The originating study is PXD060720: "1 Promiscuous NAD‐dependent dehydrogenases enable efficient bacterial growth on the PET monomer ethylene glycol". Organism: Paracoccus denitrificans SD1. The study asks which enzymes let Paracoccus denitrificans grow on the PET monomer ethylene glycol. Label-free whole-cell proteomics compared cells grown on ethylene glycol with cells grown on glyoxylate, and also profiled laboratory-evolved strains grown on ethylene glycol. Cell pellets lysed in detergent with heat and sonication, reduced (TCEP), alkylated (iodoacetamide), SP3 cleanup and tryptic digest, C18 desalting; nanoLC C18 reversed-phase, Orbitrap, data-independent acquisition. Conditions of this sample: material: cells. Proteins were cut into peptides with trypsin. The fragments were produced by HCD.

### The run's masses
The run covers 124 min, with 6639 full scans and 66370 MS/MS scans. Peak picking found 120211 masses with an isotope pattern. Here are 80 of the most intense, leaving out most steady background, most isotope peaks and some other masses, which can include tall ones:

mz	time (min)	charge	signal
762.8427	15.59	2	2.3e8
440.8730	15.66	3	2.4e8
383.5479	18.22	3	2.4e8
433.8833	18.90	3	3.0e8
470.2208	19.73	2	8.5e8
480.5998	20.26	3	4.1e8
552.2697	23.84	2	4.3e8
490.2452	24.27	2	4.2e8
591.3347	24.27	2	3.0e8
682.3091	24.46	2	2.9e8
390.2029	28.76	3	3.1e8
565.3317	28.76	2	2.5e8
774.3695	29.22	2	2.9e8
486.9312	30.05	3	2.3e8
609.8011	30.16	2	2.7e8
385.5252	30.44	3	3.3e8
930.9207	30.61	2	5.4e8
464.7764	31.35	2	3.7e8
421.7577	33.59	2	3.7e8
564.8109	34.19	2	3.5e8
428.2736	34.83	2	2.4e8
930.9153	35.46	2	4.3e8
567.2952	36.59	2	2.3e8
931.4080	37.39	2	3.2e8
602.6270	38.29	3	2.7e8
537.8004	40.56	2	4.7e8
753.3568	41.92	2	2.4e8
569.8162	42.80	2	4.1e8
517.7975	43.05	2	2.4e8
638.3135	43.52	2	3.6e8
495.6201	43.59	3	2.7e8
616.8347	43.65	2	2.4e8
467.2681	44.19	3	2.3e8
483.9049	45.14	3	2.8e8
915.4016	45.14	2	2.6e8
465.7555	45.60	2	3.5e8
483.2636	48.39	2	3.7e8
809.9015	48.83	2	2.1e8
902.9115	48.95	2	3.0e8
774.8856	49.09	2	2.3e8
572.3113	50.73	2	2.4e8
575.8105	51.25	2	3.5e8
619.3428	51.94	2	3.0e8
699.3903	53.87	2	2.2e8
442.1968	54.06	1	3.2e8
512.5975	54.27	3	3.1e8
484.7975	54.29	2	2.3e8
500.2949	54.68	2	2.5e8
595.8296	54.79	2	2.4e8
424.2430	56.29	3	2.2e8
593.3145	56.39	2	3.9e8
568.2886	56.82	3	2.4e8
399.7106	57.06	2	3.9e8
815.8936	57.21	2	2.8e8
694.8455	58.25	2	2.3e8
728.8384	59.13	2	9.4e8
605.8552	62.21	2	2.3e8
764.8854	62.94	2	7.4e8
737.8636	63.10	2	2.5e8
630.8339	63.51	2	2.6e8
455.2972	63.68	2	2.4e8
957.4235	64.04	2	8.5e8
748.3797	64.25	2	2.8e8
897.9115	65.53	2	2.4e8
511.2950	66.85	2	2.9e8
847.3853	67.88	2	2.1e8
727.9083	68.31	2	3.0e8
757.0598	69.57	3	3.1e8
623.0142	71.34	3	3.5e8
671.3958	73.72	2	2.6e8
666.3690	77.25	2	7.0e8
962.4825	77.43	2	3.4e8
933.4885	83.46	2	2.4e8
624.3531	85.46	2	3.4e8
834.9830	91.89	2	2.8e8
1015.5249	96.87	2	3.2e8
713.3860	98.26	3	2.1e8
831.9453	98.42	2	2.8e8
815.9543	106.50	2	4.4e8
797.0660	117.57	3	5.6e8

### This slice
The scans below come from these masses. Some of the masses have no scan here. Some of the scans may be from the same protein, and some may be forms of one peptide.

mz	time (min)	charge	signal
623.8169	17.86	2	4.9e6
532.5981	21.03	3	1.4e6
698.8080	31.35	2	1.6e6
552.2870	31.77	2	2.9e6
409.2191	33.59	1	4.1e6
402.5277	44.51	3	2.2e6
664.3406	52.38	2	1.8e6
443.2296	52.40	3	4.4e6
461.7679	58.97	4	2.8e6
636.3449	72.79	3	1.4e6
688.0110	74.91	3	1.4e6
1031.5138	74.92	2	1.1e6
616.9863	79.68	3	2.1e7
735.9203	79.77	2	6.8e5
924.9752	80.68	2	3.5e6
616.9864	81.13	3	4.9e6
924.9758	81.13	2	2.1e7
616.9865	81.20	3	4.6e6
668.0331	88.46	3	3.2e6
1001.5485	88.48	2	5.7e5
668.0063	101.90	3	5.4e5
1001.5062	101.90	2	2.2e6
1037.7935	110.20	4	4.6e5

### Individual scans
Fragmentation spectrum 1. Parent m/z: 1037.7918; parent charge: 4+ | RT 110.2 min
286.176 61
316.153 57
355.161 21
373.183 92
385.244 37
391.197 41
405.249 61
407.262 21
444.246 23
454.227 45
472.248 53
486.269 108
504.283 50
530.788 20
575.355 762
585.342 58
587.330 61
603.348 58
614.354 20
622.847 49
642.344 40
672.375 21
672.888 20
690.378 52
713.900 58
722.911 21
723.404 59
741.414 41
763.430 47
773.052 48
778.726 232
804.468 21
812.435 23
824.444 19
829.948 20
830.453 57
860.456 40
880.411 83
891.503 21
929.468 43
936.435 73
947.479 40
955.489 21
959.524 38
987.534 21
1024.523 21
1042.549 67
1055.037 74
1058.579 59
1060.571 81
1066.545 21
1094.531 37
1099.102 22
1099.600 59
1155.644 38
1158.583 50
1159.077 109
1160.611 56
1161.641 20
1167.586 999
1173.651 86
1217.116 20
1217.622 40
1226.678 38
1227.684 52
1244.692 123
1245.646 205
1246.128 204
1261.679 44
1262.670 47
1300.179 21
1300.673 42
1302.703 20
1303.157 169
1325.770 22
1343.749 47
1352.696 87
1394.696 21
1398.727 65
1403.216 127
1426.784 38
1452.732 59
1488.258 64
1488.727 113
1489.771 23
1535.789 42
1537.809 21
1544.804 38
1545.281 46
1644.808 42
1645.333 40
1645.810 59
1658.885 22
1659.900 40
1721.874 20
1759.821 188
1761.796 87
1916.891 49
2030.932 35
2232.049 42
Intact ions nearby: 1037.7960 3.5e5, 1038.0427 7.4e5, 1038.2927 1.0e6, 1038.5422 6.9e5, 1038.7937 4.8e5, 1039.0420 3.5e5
Best hit: VSVFGIEQSLLAVTVDGVPQAQTSWHHTGSNVIDPAFLK
Confidence: 0.99
Source protein: TonB-dependent receptor (Pden_2610, A1B5A3)
Assignments: 407.262 y3, 575.355 y5, 690.378 y6, 1160.611 y11, 1261.679 y12, 1398.727 y13, 1535.789 y14, 1721.874 y15, 955.489 y17 2+, 1055.037 y19 2+, 1167.586 y21 2+, 778.726 y21 3+, 1217.116 y22 2+, 1245.646 y23 2+, 1303.157 y24 2+, 1352.696 y25 2+, 1403.216 y26 2+, 1452.732 y27 2+, 1488.258 y28 2+, 1544.804 y29 2+, 286.176 b3, 603.348 b6, 860.456 b8, 947.479 b9, 1060.571 b10, 1173.651 b11, 1244.692 b12, 1343.749 b13, 1658.885 b16, 672.375 y6-H2O, 1158.583 y21-H2O 2+, 1159.077 y21-NH3 2+, 1394.696 y26-NH3 2+, 472.248 b5-H2O, 585.342 b6-H2O, 929.468 b9-H2O, 1042.549 b10-H2O, 1155.644 b11-H2O, 1226.678 b12-H2O, 1227.684 b12-NH3, 1325.770 b13-H2O, 1426.784 b14-H2O, 385.244 internal SLLA, 391.197 internal SVFG, 1217.622 y22 2+ 13C, 1659.900 b16 13C

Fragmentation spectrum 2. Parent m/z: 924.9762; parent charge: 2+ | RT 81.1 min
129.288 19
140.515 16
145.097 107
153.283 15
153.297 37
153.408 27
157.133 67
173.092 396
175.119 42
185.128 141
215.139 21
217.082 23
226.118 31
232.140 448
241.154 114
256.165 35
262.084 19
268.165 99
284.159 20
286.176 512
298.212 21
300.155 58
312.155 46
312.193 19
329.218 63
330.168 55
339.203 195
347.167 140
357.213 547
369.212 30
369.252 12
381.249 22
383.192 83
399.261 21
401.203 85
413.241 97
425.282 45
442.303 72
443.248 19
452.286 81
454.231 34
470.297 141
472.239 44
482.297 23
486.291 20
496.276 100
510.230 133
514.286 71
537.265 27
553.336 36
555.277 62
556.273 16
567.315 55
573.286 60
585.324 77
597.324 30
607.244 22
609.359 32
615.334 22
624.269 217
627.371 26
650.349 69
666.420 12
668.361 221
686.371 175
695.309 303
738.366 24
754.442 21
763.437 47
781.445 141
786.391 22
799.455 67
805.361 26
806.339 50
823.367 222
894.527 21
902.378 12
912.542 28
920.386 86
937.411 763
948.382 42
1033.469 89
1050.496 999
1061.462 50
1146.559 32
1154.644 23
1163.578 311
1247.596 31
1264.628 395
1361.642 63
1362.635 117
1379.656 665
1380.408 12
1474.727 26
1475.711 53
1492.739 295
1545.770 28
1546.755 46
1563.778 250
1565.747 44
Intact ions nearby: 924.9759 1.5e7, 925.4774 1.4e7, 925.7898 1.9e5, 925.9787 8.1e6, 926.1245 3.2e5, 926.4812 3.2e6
Best hit: TAIALDTILNQANYNGR picked at isotope +1
Confidence: 0.90
Source protein: ATP synthase subunit alpha (atpA, A1B8N8)
Assignments: 175.119 y1, 232.140 y2, 173.092 b2, 286.176 b3, 357.213 b4, 470.297 b5, 585.324 b6, 686.371 b7, 799.455 b8, 912.542 b9, 1154.644 b11, 805.361 y7-NH3, 573.286 y10-NH3 2+, 1361.642 y12-NH3, 1474.727 y13-NH3, 1545.770 y14-NH3, 268.165 b3-H2O, 339.203 b4-H2O, 452.286 b5-H2O, 567.315 b6-H2O, 668.361 b7-H2O, 781.445 b8-H2O, 894.527 b9-H2O, 145.097 a2, 329.218 a4, 442.303 a5, 256.165 internal AIA, 298.212 internal IAL, 300.155 internal ALD, 312.155 internal LDT-H2O, 330.168 internal LDT, 369.252 internal AIAL, 401.203 internal ALDT, 413.241 internal IALD, 443.248 internal LDTI, 1362.635 y12-NH3 13C

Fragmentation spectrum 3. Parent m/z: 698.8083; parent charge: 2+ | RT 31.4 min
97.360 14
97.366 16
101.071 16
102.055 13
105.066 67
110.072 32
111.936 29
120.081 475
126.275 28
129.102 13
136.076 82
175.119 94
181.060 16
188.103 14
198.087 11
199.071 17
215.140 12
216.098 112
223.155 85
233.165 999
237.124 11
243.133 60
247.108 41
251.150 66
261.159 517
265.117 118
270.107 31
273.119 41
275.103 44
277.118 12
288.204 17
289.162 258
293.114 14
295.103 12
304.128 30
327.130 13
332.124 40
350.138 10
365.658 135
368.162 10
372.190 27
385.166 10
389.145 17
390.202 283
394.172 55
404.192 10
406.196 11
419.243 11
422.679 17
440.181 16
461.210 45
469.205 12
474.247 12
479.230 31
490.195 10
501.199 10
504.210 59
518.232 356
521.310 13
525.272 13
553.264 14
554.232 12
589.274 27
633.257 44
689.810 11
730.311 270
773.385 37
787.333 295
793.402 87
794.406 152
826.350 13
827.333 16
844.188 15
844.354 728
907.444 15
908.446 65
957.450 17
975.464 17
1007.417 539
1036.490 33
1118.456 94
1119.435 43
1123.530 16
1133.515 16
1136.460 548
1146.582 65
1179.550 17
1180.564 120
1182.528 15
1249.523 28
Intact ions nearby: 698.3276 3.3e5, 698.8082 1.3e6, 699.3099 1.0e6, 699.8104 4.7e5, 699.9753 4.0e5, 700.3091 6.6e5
Best hit: FIEYGGPDGGDGGR
Confidence: 0.99
Source protein: GTPase Obg (obg, A1B9C8)
Assignments: 175.119 y1, 289.162 y3, 404.192 y4, 461.210 y5, 518.232 y6, 633.257 y7, 730.311 y8, 365.658 y8 2+, 787.333 y9, 394.172 y9 2+, 844.354 y10, 422.679 y10 2+, 1007.417 y11, 504.210 y11 2+, 1136.460 y12, 261.159 b2, 390.202 b3, 553.264 b4, 385.166 y9-H2O 2+, 826.350 y10-H2O, 827.333 y10-NH3, 1118.456 y12-H2O, 1119.435 y12-NH3, 372.190 b3-H2O, 233.165 a2, 525.272 a4, 689.810 p-H2O 2+, 215.140 internal IE-CO, 243.133 internal IE, 265.117 internal EY-CO, 270.107 internal GPD, 275.103 internal EY-H2O, 293.114 internal EY, 327.130 internal GGPD, 406.196 internal IEY, 102.055 immonium E, 120.081 immonium F, 136.076 immonium Y

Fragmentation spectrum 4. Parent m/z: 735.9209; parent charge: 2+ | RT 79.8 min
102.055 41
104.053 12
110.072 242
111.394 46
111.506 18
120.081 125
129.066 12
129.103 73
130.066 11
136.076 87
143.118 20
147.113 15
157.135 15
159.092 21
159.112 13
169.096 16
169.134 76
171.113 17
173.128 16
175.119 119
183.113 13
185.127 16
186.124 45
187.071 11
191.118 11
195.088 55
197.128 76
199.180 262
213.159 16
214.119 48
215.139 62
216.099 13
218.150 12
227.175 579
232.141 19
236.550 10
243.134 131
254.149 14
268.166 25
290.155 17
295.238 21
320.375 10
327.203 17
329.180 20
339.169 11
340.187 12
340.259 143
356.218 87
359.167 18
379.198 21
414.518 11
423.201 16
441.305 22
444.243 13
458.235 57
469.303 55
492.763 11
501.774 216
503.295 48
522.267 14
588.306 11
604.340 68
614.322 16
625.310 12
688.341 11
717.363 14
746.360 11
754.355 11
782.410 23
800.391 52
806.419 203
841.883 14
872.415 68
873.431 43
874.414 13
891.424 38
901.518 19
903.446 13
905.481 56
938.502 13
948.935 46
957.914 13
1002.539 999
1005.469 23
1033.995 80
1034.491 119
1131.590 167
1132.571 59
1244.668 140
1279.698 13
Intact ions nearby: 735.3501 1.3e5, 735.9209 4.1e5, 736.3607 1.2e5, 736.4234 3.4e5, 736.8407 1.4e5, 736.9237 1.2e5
Best hit: ILLEPVAMTSAIGR
Confidence: 0.99
Source protein: Transcriptional regulator, GntR family (Pden_4672, A1BB39)
Assignments: 175.119 y1, 232.141 y2, 503.295 y5, 604.340 y6, 806.419 y8, 905.481 y9, 1002.539 y10, 501.774 y10 2+, 1131.590 y11, 1244.668 y12, 227.175 b2, 340.259 b3, 469.303 b4, 444.243 y9-H2O 2+, 492.763 y10-H2O 2+, 614.322 y12-NH3 2+, 199.180 a2, 441.305 a4, 143.118 internal VA-CO, 157.135 internal AI-CO, 169.134 internal PV-CO, 171.113 internal VA, 185.127 internal AI, 197.128 internal PV, 215.139 internal LE-CO, 243.134 internal LE, 268.166 internal PVA, 329.180 internal SAIG, 340.187 internal LEP, 356.218 internal LLE, 102.055 immonium E, 104.053 immonium M

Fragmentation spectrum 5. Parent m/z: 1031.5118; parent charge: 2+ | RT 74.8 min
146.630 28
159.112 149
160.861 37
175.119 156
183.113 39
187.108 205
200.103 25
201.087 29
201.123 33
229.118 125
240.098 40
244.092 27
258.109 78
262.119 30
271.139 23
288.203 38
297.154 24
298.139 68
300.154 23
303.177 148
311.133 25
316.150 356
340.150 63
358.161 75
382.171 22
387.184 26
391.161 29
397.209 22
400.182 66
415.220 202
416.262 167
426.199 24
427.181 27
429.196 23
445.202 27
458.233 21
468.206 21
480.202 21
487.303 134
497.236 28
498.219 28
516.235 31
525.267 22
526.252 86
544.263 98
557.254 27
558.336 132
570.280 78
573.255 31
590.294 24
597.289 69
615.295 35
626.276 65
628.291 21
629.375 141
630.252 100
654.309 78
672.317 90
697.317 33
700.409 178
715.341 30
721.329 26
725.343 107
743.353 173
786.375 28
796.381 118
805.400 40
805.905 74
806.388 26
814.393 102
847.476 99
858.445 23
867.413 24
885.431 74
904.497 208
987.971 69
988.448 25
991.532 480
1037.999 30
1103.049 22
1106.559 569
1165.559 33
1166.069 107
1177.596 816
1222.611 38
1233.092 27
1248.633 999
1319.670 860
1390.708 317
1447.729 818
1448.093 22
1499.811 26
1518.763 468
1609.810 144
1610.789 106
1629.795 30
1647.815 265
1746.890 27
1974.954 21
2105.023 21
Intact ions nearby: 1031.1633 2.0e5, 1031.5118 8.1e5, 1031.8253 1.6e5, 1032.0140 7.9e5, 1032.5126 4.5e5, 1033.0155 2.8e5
Best hit: SVEVEAGAAAADSGFAAAAGALR
Confidence: 0.99
Source protein: TonB-dependent receptor (Pden_2610, A1B5A3)
Assignments: 175.119 y1, 288.203 y2, 416.262 y4, 487.303 y5, 558.336 y6, 629.375 y7, 700.409 y8, 847.476 y9, 904.497 y10, 991.532 y11, 1106.559 y12, 1177.596 y13, 1248.633 y14, 1319.670 y15, 1390.708 y16, 1447.729 y17, 1518.763 y18, 1647.815 y19, 1746.890 y20, 187.108 b2, 316.150 b3, 415.220 b4, 544.263 b5, 615.295 b6, 672.317 b7, 743.353 b8, 814.393 b9, 885.431 b10, 1629.795 y19-H2O, 298.139 b3-H2O, 397.209 b4-H2O, 526.252 b5-H2O, 597.289 b6-H2O, 654.309 b7-H2O, 725.343 b8-H2O, 796.381 b9-H2O, 867.413 b10-H2O, 159.112 a2, 200.103 internal AGA, 201.087 internal EA, 201.123 internal VE-CO, 229.118 internal VE, 240.098 internal EAG-H2O, 258.109 internal EAG, 271.139 internal AGAA, 300.154 internal VEA, 340.150 internal EVE-H2O, 358.161 internal EVE, 429.196 internal EVEA

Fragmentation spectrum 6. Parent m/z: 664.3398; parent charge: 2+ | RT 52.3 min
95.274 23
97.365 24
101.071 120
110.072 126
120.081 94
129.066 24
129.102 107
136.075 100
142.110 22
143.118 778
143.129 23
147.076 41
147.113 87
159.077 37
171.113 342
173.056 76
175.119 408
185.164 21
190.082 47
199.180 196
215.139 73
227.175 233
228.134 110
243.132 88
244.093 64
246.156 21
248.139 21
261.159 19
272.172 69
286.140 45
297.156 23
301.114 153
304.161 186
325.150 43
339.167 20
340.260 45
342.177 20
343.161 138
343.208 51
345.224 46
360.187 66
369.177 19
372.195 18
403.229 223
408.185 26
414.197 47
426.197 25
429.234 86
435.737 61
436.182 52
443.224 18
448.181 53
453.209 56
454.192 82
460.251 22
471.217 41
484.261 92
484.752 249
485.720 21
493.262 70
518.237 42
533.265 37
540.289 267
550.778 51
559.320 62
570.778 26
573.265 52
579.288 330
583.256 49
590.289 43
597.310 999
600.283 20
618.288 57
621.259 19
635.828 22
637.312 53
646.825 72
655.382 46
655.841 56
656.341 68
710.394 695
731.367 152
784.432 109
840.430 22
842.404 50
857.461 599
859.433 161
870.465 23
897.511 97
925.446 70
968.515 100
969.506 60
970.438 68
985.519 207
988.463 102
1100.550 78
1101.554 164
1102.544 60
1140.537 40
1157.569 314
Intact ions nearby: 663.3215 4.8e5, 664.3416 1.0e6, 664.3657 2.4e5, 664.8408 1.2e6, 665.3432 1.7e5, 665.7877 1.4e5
Best hit: GLGDQFLGHVER
Confidence: 0.99
Source protein: GTPase Obg (obg, A1B9C8)
Assignments: 175.119 y1, 304.161 y2, 403.229 y3, 540.289 y4, 597.310 y5, 710.394 y6, 857.461 y7, 429.234 y7 2+, 985.519 y8, 493.262 y8 2+, 1100.550 y9, 550.778 y9 2+, 1157.569 y10, 579.288 y10 2+, 635.828 y11 2+, 171.113 b2, 228.134 b3, 343.161 b4, 471.217 b5, 618.288 b6, 731.367 b7, 925.446 b9, 840.430 y7-NH3, 484.261 y8-H2O 2+, 484.752 y8-NH3 2+, 1140.537 y10-NH3, 570.778 y10-NH3 2+, 325.150 b4-H2O, 453.209 b5-H2O, 454.192 b5-NH3, 600.283 b6-H2O, 143.118 a2, 443.224 a5, 590.289 a6, 173.056 internal GD, 244.093 internal DQ, 261.159 internal FL, 286.140 internal LGD, 301.114 internal GDQ, 414.197 internal LGDQ, 448.181 internal GDQF, 101.071 immonium Q, 110.072 immonium H, 120.081 immonium F

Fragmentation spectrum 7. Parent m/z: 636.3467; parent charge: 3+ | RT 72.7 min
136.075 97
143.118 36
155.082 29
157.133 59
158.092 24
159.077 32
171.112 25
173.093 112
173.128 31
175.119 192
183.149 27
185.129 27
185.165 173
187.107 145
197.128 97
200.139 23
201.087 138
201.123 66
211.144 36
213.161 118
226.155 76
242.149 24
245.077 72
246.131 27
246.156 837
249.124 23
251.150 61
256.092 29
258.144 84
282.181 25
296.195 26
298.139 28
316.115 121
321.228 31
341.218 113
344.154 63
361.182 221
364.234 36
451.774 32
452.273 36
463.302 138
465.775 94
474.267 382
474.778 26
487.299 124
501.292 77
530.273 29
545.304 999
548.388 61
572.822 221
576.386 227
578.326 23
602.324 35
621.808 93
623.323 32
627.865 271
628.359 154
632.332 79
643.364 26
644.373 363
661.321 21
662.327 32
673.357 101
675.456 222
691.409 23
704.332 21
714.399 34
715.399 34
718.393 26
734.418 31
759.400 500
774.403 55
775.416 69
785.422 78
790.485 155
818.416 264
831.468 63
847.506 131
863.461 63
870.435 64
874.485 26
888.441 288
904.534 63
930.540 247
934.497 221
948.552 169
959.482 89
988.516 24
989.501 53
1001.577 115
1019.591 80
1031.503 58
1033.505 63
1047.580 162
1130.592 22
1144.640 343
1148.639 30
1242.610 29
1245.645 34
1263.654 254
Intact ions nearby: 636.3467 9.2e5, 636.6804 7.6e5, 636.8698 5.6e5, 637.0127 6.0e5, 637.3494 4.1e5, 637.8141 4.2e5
Best hit: VLLHLVDGTAEDVALDAR
Confidence: 0.99
Source protein: GTPase Obg (obg, A1B9C8)
Assignments: 175.119 y1, 246.156 y2, 361.182 y3, 474.267 y4, 545.304 y5, 644.373 y6, 759.400 y7, 888.441 y8, 959.482 y9, 213.161 b2, 463.302 b4, 576.386 b5, 675.456 b6, 790.485 b7, 847.506 b8, 948.552 b9, 474.778 b9 2+, 1019.591 b10, 1148.639 b11, 1263.654 b12, 632.332 b12 2+, 158.092 y1-NH3, 344.154 y3-NH3, 870.435 y8-H2O, 930.540 b9-H2O, 465.775 b9-H2O 2+, 1001.577 b10-H2O, 501.292 b10-H2O 2+, 1245.645 b12-H2O, 623.323 b12-H2O 2+, 185.165 a2, 143.118 internal VA-CO, 155.082 internal TA-H2O, 157.133 internal AL-CO, 159.077 internal GT, 171.112 internal VA, 173.093 internal TA, 185.129 internal AL, 201.087 internal AE, 245.077 internal ED, 251.150 internal LH, 316.115 internal AED, 364.234 internal LLH
Further peaks fit a co-eluting peptide: KPLAEELLFGR/2 at m/z 636.87, with 226.155 b2, 734.418 y6, 863.461 y7, 934.497 y8, 1047.580 y9, 1144.640 y10

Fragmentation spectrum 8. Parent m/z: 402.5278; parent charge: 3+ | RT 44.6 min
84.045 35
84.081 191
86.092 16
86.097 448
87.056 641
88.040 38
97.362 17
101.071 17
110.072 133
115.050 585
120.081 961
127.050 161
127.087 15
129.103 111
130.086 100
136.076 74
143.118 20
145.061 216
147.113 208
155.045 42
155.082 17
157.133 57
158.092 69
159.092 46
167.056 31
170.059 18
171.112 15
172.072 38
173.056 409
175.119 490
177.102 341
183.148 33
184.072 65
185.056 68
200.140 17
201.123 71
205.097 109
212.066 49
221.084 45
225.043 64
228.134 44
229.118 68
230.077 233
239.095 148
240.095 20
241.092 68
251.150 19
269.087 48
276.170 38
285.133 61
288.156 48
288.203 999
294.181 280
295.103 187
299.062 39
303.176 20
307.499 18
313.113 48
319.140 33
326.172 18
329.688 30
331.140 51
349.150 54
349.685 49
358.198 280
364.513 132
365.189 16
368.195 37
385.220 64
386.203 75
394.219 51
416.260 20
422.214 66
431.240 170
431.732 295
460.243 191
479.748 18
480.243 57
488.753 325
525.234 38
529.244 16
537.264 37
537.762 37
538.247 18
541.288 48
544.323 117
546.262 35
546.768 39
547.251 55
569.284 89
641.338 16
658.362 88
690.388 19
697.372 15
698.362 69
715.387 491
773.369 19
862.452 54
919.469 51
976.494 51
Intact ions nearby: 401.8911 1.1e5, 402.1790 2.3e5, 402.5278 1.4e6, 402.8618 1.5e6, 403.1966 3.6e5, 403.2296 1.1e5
Best hit: GGN(+0.98)GGFGNLHFK
Confidence: 0.99
Source protein: GTPase Obg (obg, A1B9C8)
Assignments: 147.113 y1, 294.181 y2, 431.240 y3, 544.323 y4, 658.362 y5, 329.688 y5 2+, 715.387 y6, 358.198 y6 2+, 862.452 y7, 431.732 y7 2+, 919.469 y8, 460.243 y8 2+, 976.494 y9, 488.753 y9 2+, 326.172 y9 3+, 546.262 y10 2+, 364.513 y10 3+, 115.050 b2, 230.077 b3, 129.103 y1-H2O, 130.086 y1-NH3, 276.170 y2-H2O, 641.338 y5-NH3, 698.362 y6-NH3, 349.685 y6-NH3 2+, 480.243 y9-NH3 2+, 212.066 b3-H2O, 269.087 b4-H2O, 87.056 a2, 145.061 internal GN(+0.98)-CO, 172.072 internal GN, 173.056 internal GN(+0.98), 177.102 internal GF-CO, 200.140 internal NL-CO, 205.097 internal GF, 228.134 internal NL, 251.150 internal LH, 285.133 internal HF, 319.140 internal FGN, 422.214 internal GNLH, 84.081 immonium K-NH3, 86.097 immonium L/I, 110.072 immonium H, 120.081 immonium F, 546.768 y10 2+ 13C

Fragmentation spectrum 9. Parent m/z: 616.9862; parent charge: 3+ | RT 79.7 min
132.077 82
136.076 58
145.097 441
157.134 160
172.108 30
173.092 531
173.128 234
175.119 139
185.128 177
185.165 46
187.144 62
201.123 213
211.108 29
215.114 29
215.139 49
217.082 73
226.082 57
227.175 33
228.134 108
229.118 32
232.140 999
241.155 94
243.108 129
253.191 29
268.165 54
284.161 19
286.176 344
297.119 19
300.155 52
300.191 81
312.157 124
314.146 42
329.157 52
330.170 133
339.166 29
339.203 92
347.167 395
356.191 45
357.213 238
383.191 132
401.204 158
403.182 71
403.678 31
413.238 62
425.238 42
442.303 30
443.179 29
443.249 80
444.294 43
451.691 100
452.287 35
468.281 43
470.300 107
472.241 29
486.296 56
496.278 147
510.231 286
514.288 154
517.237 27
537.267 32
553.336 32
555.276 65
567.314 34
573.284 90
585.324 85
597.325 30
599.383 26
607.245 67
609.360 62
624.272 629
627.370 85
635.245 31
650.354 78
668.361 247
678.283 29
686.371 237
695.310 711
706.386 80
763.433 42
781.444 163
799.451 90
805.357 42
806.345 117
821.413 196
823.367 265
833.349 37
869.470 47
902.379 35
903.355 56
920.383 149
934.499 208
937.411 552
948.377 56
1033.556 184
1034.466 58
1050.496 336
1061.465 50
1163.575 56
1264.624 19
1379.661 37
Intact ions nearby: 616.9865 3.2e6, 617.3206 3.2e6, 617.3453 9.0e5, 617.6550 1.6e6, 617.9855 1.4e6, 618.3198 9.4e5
Best hit: no peptide assigned
Part of the spectrum fits: TAIALDTILNQANYNGR/3 at m/z 616.66, with 173.092 b2, 175.119 y1, 232.140 y2, 286.176 b3, 357.213 b4, 470.300 b5, 585.324 b6, 686.371 b7, 799.451 b8

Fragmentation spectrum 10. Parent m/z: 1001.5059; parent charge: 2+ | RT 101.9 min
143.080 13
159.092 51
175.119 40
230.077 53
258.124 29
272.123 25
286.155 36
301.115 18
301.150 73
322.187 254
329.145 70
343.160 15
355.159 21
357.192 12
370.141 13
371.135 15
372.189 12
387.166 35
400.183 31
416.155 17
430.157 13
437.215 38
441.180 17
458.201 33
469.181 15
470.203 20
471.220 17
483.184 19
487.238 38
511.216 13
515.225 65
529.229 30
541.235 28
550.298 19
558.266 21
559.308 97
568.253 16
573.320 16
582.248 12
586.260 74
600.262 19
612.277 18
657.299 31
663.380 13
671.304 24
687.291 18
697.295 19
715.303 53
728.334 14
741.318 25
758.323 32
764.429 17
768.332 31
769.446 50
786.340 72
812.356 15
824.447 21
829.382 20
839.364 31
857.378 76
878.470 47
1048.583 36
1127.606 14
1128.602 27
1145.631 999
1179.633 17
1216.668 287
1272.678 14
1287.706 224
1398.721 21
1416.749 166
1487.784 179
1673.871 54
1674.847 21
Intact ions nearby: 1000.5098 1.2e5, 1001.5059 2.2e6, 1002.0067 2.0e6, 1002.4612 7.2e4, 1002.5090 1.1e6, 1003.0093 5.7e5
Best hit: GGDVWAEAAPGLNTLIDFR
Confidence: 0.99
Source protein: GTPase Obg (obg, A1B9C8)
Assignments: 175.119 y1, 322.187 y2, 437.215 y3, 550.298 y4, 663.380 y5, 764.429 y6, 878.470 y7, 1048.583 y9, 1145.631 y10, 573.320 y10 2+, 1216.668 y11, 1287.706 y12, 1416.749 y13, 1487.784 y14, 1673.871 y15, 230.077 b3, 329.145 b4, 515.225 b5, 586.260 b6, 715.303 b7, 786.340 b8, 857.378 b9, 1128.602 y10-NH3, 568.253 b6-H2O, 697.295 b7-H2O, 768.332 b8-H2O, 839.364 b9-H2O, 301.150 a4, 558.266 a6, 829.382 a9, 143.080 internal AA, 258.124 internal WA, 272.123 internal GDV, 286.155 internal VW, 343.160 internal AEAA, 357.192 internal VWA, 387.166 internal WAE, 458.201 internal GDVW, 159.092 immonium W

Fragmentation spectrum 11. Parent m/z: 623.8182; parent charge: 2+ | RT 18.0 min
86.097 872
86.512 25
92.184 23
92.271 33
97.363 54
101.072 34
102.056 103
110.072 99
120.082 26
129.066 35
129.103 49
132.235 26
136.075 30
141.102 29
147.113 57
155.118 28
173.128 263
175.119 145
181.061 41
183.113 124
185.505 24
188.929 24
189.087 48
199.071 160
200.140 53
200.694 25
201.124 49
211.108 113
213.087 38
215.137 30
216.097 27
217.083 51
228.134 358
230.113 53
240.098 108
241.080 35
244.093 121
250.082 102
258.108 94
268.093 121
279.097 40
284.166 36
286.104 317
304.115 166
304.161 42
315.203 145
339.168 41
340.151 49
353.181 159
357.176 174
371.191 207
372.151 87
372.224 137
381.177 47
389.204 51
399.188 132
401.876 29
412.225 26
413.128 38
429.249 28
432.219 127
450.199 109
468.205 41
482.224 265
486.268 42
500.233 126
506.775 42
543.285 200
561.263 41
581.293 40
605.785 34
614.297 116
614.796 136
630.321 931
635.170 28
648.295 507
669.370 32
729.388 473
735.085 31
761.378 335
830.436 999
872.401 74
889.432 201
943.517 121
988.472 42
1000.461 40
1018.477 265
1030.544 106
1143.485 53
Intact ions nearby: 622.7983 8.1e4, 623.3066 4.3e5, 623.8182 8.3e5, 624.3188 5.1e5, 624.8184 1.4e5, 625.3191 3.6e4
Best hit: ESSITVSGGGGPAK
Confidence: 0.99
Source protein: TonB-dependent receptor (Pden_2610, A1B5A3)
Assignments: 147.113 y1, 315.203 y3, 372.224 y4, 429.249 y5, 486.268 y6, 543.285 y7, 630.321 y8, 729.388 y9, 830.436 y10, 943.517 y11, 1030.544 y12, 217.083 b2, 304.115 b3, 129.103 y1-H2O, 200.140 y2-H2O, 201.124 y2-NH3, 506.775 y12-H2O 2+, 199.071 b2-H2O, 286.104 b3-H2O, 399.188 b4-H2O, 500.233 b5-H2O, 102.056 a1, 189.087 a2, 215.137 internal IT, 389.204 internal SSIT, 86.097 immonium L/I

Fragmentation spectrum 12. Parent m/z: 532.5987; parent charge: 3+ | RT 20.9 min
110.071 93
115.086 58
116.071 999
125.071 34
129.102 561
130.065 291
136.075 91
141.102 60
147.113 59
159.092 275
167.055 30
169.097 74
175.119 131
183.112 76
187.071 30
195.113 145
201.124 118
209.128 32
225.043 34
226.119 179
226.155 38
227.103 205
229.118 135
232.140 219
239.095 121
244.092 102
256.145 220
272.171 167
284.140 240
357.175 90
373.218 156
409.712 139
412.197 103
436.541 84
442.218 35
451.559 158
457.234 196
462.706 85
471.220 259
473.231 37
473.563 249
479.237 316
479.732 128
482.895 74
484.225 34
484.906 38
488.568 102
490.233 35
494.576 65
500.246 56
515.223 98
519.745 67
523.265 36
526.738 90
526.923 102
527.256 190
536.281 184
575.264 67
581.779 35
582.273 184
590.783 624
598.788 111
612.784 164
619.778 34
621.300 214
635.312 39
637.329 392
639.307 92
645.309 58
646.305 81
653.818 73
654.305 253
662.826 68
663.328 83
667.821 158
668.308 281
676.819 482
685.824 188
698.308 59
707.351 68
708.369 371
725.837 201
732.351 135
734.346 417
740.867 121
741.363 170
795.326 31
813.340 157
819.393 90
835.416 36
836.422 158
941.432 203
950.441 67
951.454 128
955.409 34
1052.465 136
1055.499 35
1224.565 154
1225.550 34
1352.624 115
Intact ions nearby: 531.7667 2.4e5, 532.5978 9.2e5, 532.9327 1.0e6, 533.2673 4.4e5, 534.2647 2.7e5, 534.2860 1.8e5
Best hit: KPAEDREDKPWQP
Confidence: 0.90
Source protein: GTPase Obg (obg, A1B9C8)
Assignments: 116.071 y1, 527.256 y4, 685.824 y11 2+, 734.346 y12 2+, 226.155 b2, 941.432 b8, 471.220 b8 2+, 740.867 b12 2+, 226.119 y2-H2O, 227.103 y2-NH3, 412.197 y3-H2O, 1352.624 y11-H2O, 676.819 y11-H2O 2+, 725.837 y12-NH3 2+, 209.128 b2-NH3, 462.706 b8-NH3 2+, 667.821 b11-H2O 2+, 732.351 b12-NH3 2+, 526.923 p-NH3 3+, 698.308 internal PAEDRE, 159.092 immonium W, 741.363 b12 2+ 13C

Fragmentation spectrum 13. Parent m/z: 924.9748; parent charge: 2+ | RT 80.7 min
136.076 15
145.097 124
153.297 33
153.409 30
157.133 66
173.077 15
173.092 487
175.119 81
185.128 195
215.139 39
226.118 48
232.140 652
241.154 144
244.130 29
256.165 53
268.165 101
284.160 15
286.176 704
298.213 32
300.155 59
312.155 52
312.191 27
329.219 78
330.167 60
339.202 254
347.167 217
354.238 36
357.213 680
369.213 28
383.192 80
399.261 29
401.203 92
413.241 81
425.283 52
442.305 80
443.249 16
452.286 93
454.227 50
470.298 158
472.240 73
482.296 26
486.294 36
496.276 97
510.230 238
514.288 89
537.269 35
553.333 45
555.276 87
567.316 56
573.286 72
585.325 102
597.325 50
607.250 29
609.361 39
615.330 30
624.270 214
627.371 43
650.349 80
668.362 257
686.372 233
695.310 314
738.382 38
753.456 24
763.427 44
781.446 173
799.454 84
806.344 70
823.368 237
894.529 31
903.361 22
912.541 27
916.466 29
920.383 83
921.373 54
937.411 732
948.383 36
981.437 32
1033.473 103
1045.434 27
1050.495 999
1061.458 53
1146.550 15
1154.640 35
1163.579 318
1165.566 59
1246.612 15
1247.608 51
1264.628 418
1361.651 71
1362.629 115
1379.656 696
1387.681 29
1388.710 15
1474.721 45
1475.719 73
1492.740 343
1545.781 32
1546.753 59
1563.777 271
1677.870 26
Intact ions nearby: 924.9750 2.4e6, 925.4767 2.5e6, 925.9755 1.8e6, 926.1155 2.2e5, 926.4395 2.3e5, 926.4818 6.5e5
Best hit: ALSALEEDGLLSRFDGR
Confidence: 0.30
Source protein: Transcriptional regulator, GntR family (Pden_4672, A1BB39), if the peptide is right
Assignments: 175.119 y1, 232.140 y2, 347.167 y3, 1264.628 y11, 185.128 b2, 585.325 b6, 1246.612 y11-H2O, 1247.608 y11-NH3, 567.316 b6-H2O, 157.133 a2, 916.466 p-NH3 2+

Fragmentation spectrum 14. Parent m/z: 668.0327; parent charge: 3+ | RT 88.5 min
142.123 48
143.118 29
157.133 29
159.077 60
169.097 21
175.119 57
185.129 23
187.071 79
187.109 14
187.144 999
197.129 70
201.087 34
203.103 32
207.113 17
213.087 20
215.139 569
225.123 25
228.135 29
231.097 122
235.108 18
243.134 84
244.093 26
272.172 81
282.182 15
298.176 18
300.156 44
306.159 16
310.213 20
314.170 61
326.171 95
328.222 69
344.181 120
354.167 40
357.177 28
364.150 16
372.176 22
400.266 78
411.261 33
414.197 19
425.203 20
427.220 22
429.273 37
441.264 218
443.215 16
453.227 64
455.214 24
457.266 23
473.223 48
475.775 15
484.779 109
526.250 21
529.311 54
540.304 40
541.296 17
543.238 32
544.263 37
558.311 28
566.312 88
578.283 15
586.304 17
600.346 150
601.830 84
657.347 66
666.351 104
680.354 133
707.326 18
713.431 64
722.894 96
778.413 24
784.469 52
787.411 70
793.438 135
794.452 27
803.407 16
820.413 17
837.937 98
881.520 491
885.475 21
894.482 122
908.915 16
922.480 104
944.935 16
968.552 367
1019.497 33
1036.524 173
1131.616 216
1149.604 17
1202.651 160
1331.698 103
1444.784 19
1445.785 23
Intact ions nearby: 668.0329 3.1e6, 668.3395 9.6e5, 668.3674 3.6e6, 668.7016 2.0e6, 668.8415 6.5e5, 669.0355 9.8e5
Best hit: TILTELEAYSPALAEKPR
Confidence: 0.99
Source protein: GTPase Obg (obg, A1B9C8)
Assignments: 175.119 y1, 272.172 y2, 400.266 y3, 529.311 y4, 600.346 y5, 713.431 y6, 784.469 y7, 881.520 y8, 441.264 y8 2+, 968.552 y9, 484.779 y9 2+, 1131.616 y10, 566.312 y10 2+, 1202.651 y11, 601.830 y11 2+, 1331.698 y12, 666.351 y12 2+, 1444.784 y13, 722.894 y13 2+, 787.411 y14 2+, 837.937 y15 2+, 894.482 y16 2+, 215.139 b2, 328.222 b3, 429.273 b4, 558.311 b5, 475.775 y9-H2O 2+, 657.347 y12-H2O 2+, 778.413 y14-H2O 2+, 885.475 y16-H2O 2+, 197.129 b2-H2O, 310.213 b3-H2O, 411.261 b4-H2O, 540.304 b5-H2O, 187.144 a2, 157.133 internal AL-CO, 169.097 internal PA, 185.129 internal AL, 201.087 internal EA, 203.103 internal TE-CO, 207.113 internal AY-CO, 213.087 internal TE-H2O, 225.123 internal EL-H2O, 231.097 internal TE, 235.108 internal AY, 243.134 internal EL, 282.182 internal PAL, 314.170 internal LEA, 326.171 internal LTE-H2O, 344.181 internal LTE, 354.167 internal ELE-H2O, 364.150 internal EAY, 372.176 internal ELE, 443.215 internal ELEA, 457.266 internal ILTE, 473.223 internal TELE, 1445.785 y13 13C

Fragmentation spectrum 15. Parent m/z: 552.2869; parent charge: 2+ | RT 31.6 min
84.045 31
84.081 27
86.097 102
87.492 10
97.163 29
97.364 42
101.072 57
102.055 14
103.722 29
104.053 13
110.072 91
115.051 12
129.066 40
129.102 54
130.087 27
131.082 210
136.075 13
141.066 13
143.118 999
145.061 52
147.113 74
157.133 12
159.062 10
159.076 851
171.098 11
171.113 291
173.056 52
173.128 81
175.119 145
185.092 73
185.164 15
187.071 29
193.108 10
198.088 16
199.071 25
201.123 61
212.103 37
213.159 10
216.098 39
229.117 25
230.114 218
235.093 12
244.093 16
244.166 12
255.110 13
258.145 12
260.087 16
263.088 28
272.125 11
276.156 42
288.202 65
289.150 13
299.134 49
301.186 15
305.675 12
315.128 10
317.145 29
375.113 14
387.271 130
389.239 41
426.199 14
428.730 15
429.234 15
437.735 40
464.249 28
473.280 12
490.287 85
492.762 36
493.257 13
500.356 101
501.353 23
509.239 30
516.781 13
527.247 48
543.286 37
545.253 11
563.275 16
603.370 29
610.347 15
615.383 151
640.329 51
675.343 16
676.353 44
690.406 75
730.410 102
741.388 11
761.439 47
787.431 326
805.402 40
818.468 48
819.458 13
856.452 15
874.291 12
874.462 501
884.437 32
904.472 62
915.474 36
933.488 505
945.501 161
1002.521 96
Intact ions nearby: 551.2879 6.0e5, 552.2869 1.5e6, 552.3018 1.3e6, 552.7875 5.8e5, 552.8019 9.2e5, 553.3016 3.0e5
Best hit: TGASGDDIVLR
Confidence: 0.99
Source protein: GTPase Obg (obg, A1B9C8)
Assignments: 175.119 y1, 288.202 y2, 387.271 y3, 500.356 y4, 615.383 y5, 730.410 y6, 787.431 y7, 874.462 y8, 437.735 y8 2+, 945.501 y9, 1002.521 y10, 159.076 b2, 230.114 b3, 317.145 b4, 856.452 y8-H2O, 428.730 y8-H2O 2+, 464.249 y9-H2O 2+, 492.762 y10-H2O 2+, 141.066 b2-H2O, 212.103 b3-H2O, 299.134 b4-H2O, 131.082 a2, 289.150 a4, 543.286 p-H2O 2+, 101.072 internal GA-CO, 129.066 internal GA, 145.061 internal SG, 173.056 internal GD, 185.164 internal IV-CO, 198.088 internal GAS-H2O, 213.159 internal IV, 216.098 internal GAS, 229.117 internal DI, 260.087 internal SGD, 375.113 internal SGDD, 86.097 immonium L/I
Further peaks fit a co-eluting peptide: TVVELTSEAR/2 at m/z 552.80, with 201.123 b2, 429.234 b4, 563.275 y5, 805.402 y7, 904.472 y8

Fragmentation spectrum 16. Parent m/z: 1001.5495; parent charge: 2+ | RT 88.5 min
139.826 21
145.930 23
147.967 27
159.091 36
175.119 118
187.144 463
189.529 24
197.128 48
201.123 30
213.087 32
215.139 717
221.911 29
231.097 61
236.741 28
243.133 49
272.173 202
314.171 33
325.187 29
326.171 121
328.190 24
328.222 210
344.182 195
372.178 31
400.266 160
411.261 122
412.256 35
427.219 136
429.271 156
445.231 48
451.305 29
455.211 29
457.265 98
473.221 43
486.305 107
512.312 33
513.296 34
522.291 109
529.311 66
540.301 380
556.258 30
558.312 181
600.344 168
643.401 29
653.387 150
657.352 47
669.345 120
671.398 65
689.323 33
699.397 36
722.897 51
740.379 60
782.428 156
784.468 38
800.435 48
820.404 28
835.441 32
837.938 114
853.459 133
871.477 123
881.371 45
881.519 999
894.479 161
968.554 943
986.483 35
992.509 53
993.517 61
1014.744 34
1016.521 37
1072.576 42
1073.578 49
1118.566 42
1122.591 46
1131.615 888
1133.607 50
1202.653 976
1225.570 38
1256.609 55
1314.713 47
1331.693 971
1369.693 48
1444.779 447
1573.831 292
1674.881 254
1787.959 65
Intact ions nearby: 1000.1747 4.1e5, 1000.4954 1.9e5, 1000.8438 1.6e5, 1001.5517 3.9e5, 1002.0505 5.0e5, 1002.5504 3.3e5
Same neutral mass as scan 14, at another charge and at about the same time. Shared peaks include scan 14's y9, y10, y11, y12, y13, y13 2+, y15 2+ and y16 2+.
Best hit: TILTELEAYSPALAEKPR
Confidence: 0.99
Source protein: GTPase Obg (obg, A1B9C8)
Assignments: 175.119 y1, 272.173 y2, 400.266 y3, 529.311 y4, 600.344 y5, 784.468 y7, 881.519 y8, 968.554 y9, 1131.615 y10, 1202.653 y11, 1331.693 y12, 1444.779 y13, 722.897 y13 2+, 1573.831 y14, 1674.881 y15, 837.938 y15 2+, 1787.959 y16, 894.479 y16 2+, 215.139 b2, 328.222 b3, 429.271 b4, 558.312 b5, 671.398 b6, 800.435 b7, 871.477 b8, 657.352 y12-H2O 2+, 197.128 b2-H2O, 411.261 b4-H2O, 540.301 b5-H2O, 653.387 b6-H2O, 782.428 b7-H2O, 853.459 b8-H2O, 1016.521 b9-H2O, 187.144 a2, 643.401 a6, 213.087 internal TE-H2O, 231.097 internal TE, 243.133 internal EL, 314.171 internal LEA, 326.171 internal LTE-H2O, 344.182 internal LTE, 372.178 internal ELE, 457.265 internal ILTE, 473.221 internal TELE

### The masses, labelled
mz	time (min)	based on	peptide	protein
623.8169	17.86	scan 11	ESSITVSGGGGPAK	TonB-dependent receptor (A1B5A3)
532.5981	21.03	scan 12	KPAEDREDKPWQP	obg
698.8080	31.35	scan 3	FIEYGGPDGGDGGR	obg
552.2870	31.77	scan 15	TGASGDDIVLR	obg
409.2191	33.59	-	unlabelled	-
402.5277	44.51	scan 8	GGN(+0.98)GGFGNLHFK	obg
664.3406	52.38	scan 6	GLGDQFLGHVER	obg
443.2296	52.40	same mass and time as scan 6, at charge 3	GLGDQFLGHVER	obg
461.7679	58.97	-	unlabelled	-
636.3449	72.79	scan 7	VLLHLVDGTAEDVALDAR	obg
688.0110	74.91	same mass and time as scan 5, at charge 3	SVEVEAGAAAADSGFAAAAGALR	TonB-dependent receptor (A1B5A3)
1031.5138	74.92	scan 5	SVEVEAGAAAADSGFAAAAGALR	TonB-dependent receptor (A1B5A3)
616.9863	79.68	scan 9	unlabelled	-
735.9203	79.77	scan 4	ILLEPVAMTSAIGR	Transcriptional regulator, GntR family (A1BB39)
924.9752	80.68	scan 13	ALSALEEDGLLSRFDGR (only a guess)	Transcriptional regulator, GntR family (A1BB39), if the peptide is right
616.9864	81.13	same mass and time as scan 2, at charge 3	TAIALDTILNQANYNGR picked at isotope +1	atpA
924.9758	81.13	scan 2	TAIALDTILNQANYNGR picked at isotope +1	atpA
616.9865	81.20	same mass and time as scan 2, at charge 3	TAIALDTILNQANYNGR picked at isotope +1	atpA
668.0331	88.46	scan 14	TILTELEAYSPALAEKPR	obg
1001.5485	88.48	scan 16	TILTELEAYSPALAEKPR	obg
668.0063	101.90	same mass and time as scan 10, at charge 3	GGDVWAEAAPGLNTLIDFR	obg
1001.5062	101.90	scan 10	GGDVWAEAAPGLNTLIDFR	obg
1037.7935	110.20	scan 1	VSVFGIEQSLLAVTVDGVPQAQTSWHHTGSNVIDPAFLK	TonB-dependent receptor (A1B5A3)

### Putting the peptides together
- Scans 1, 5 and 11: 3 peptides of TonB-dependent receptor (Pden_2610, A1B5A3). These scans cover residues 75-88 and 90-151 of its 665 residues.
- Scans 3, 6, 7, 8, 10, 12, 14, 15 and 16: 8 peptides of GTPase Obg (obg, A1B9C8). These scans cover residues 28-60, 79-89, 120-131, 225-236, 239-274 and 331-343 of its 343 residues.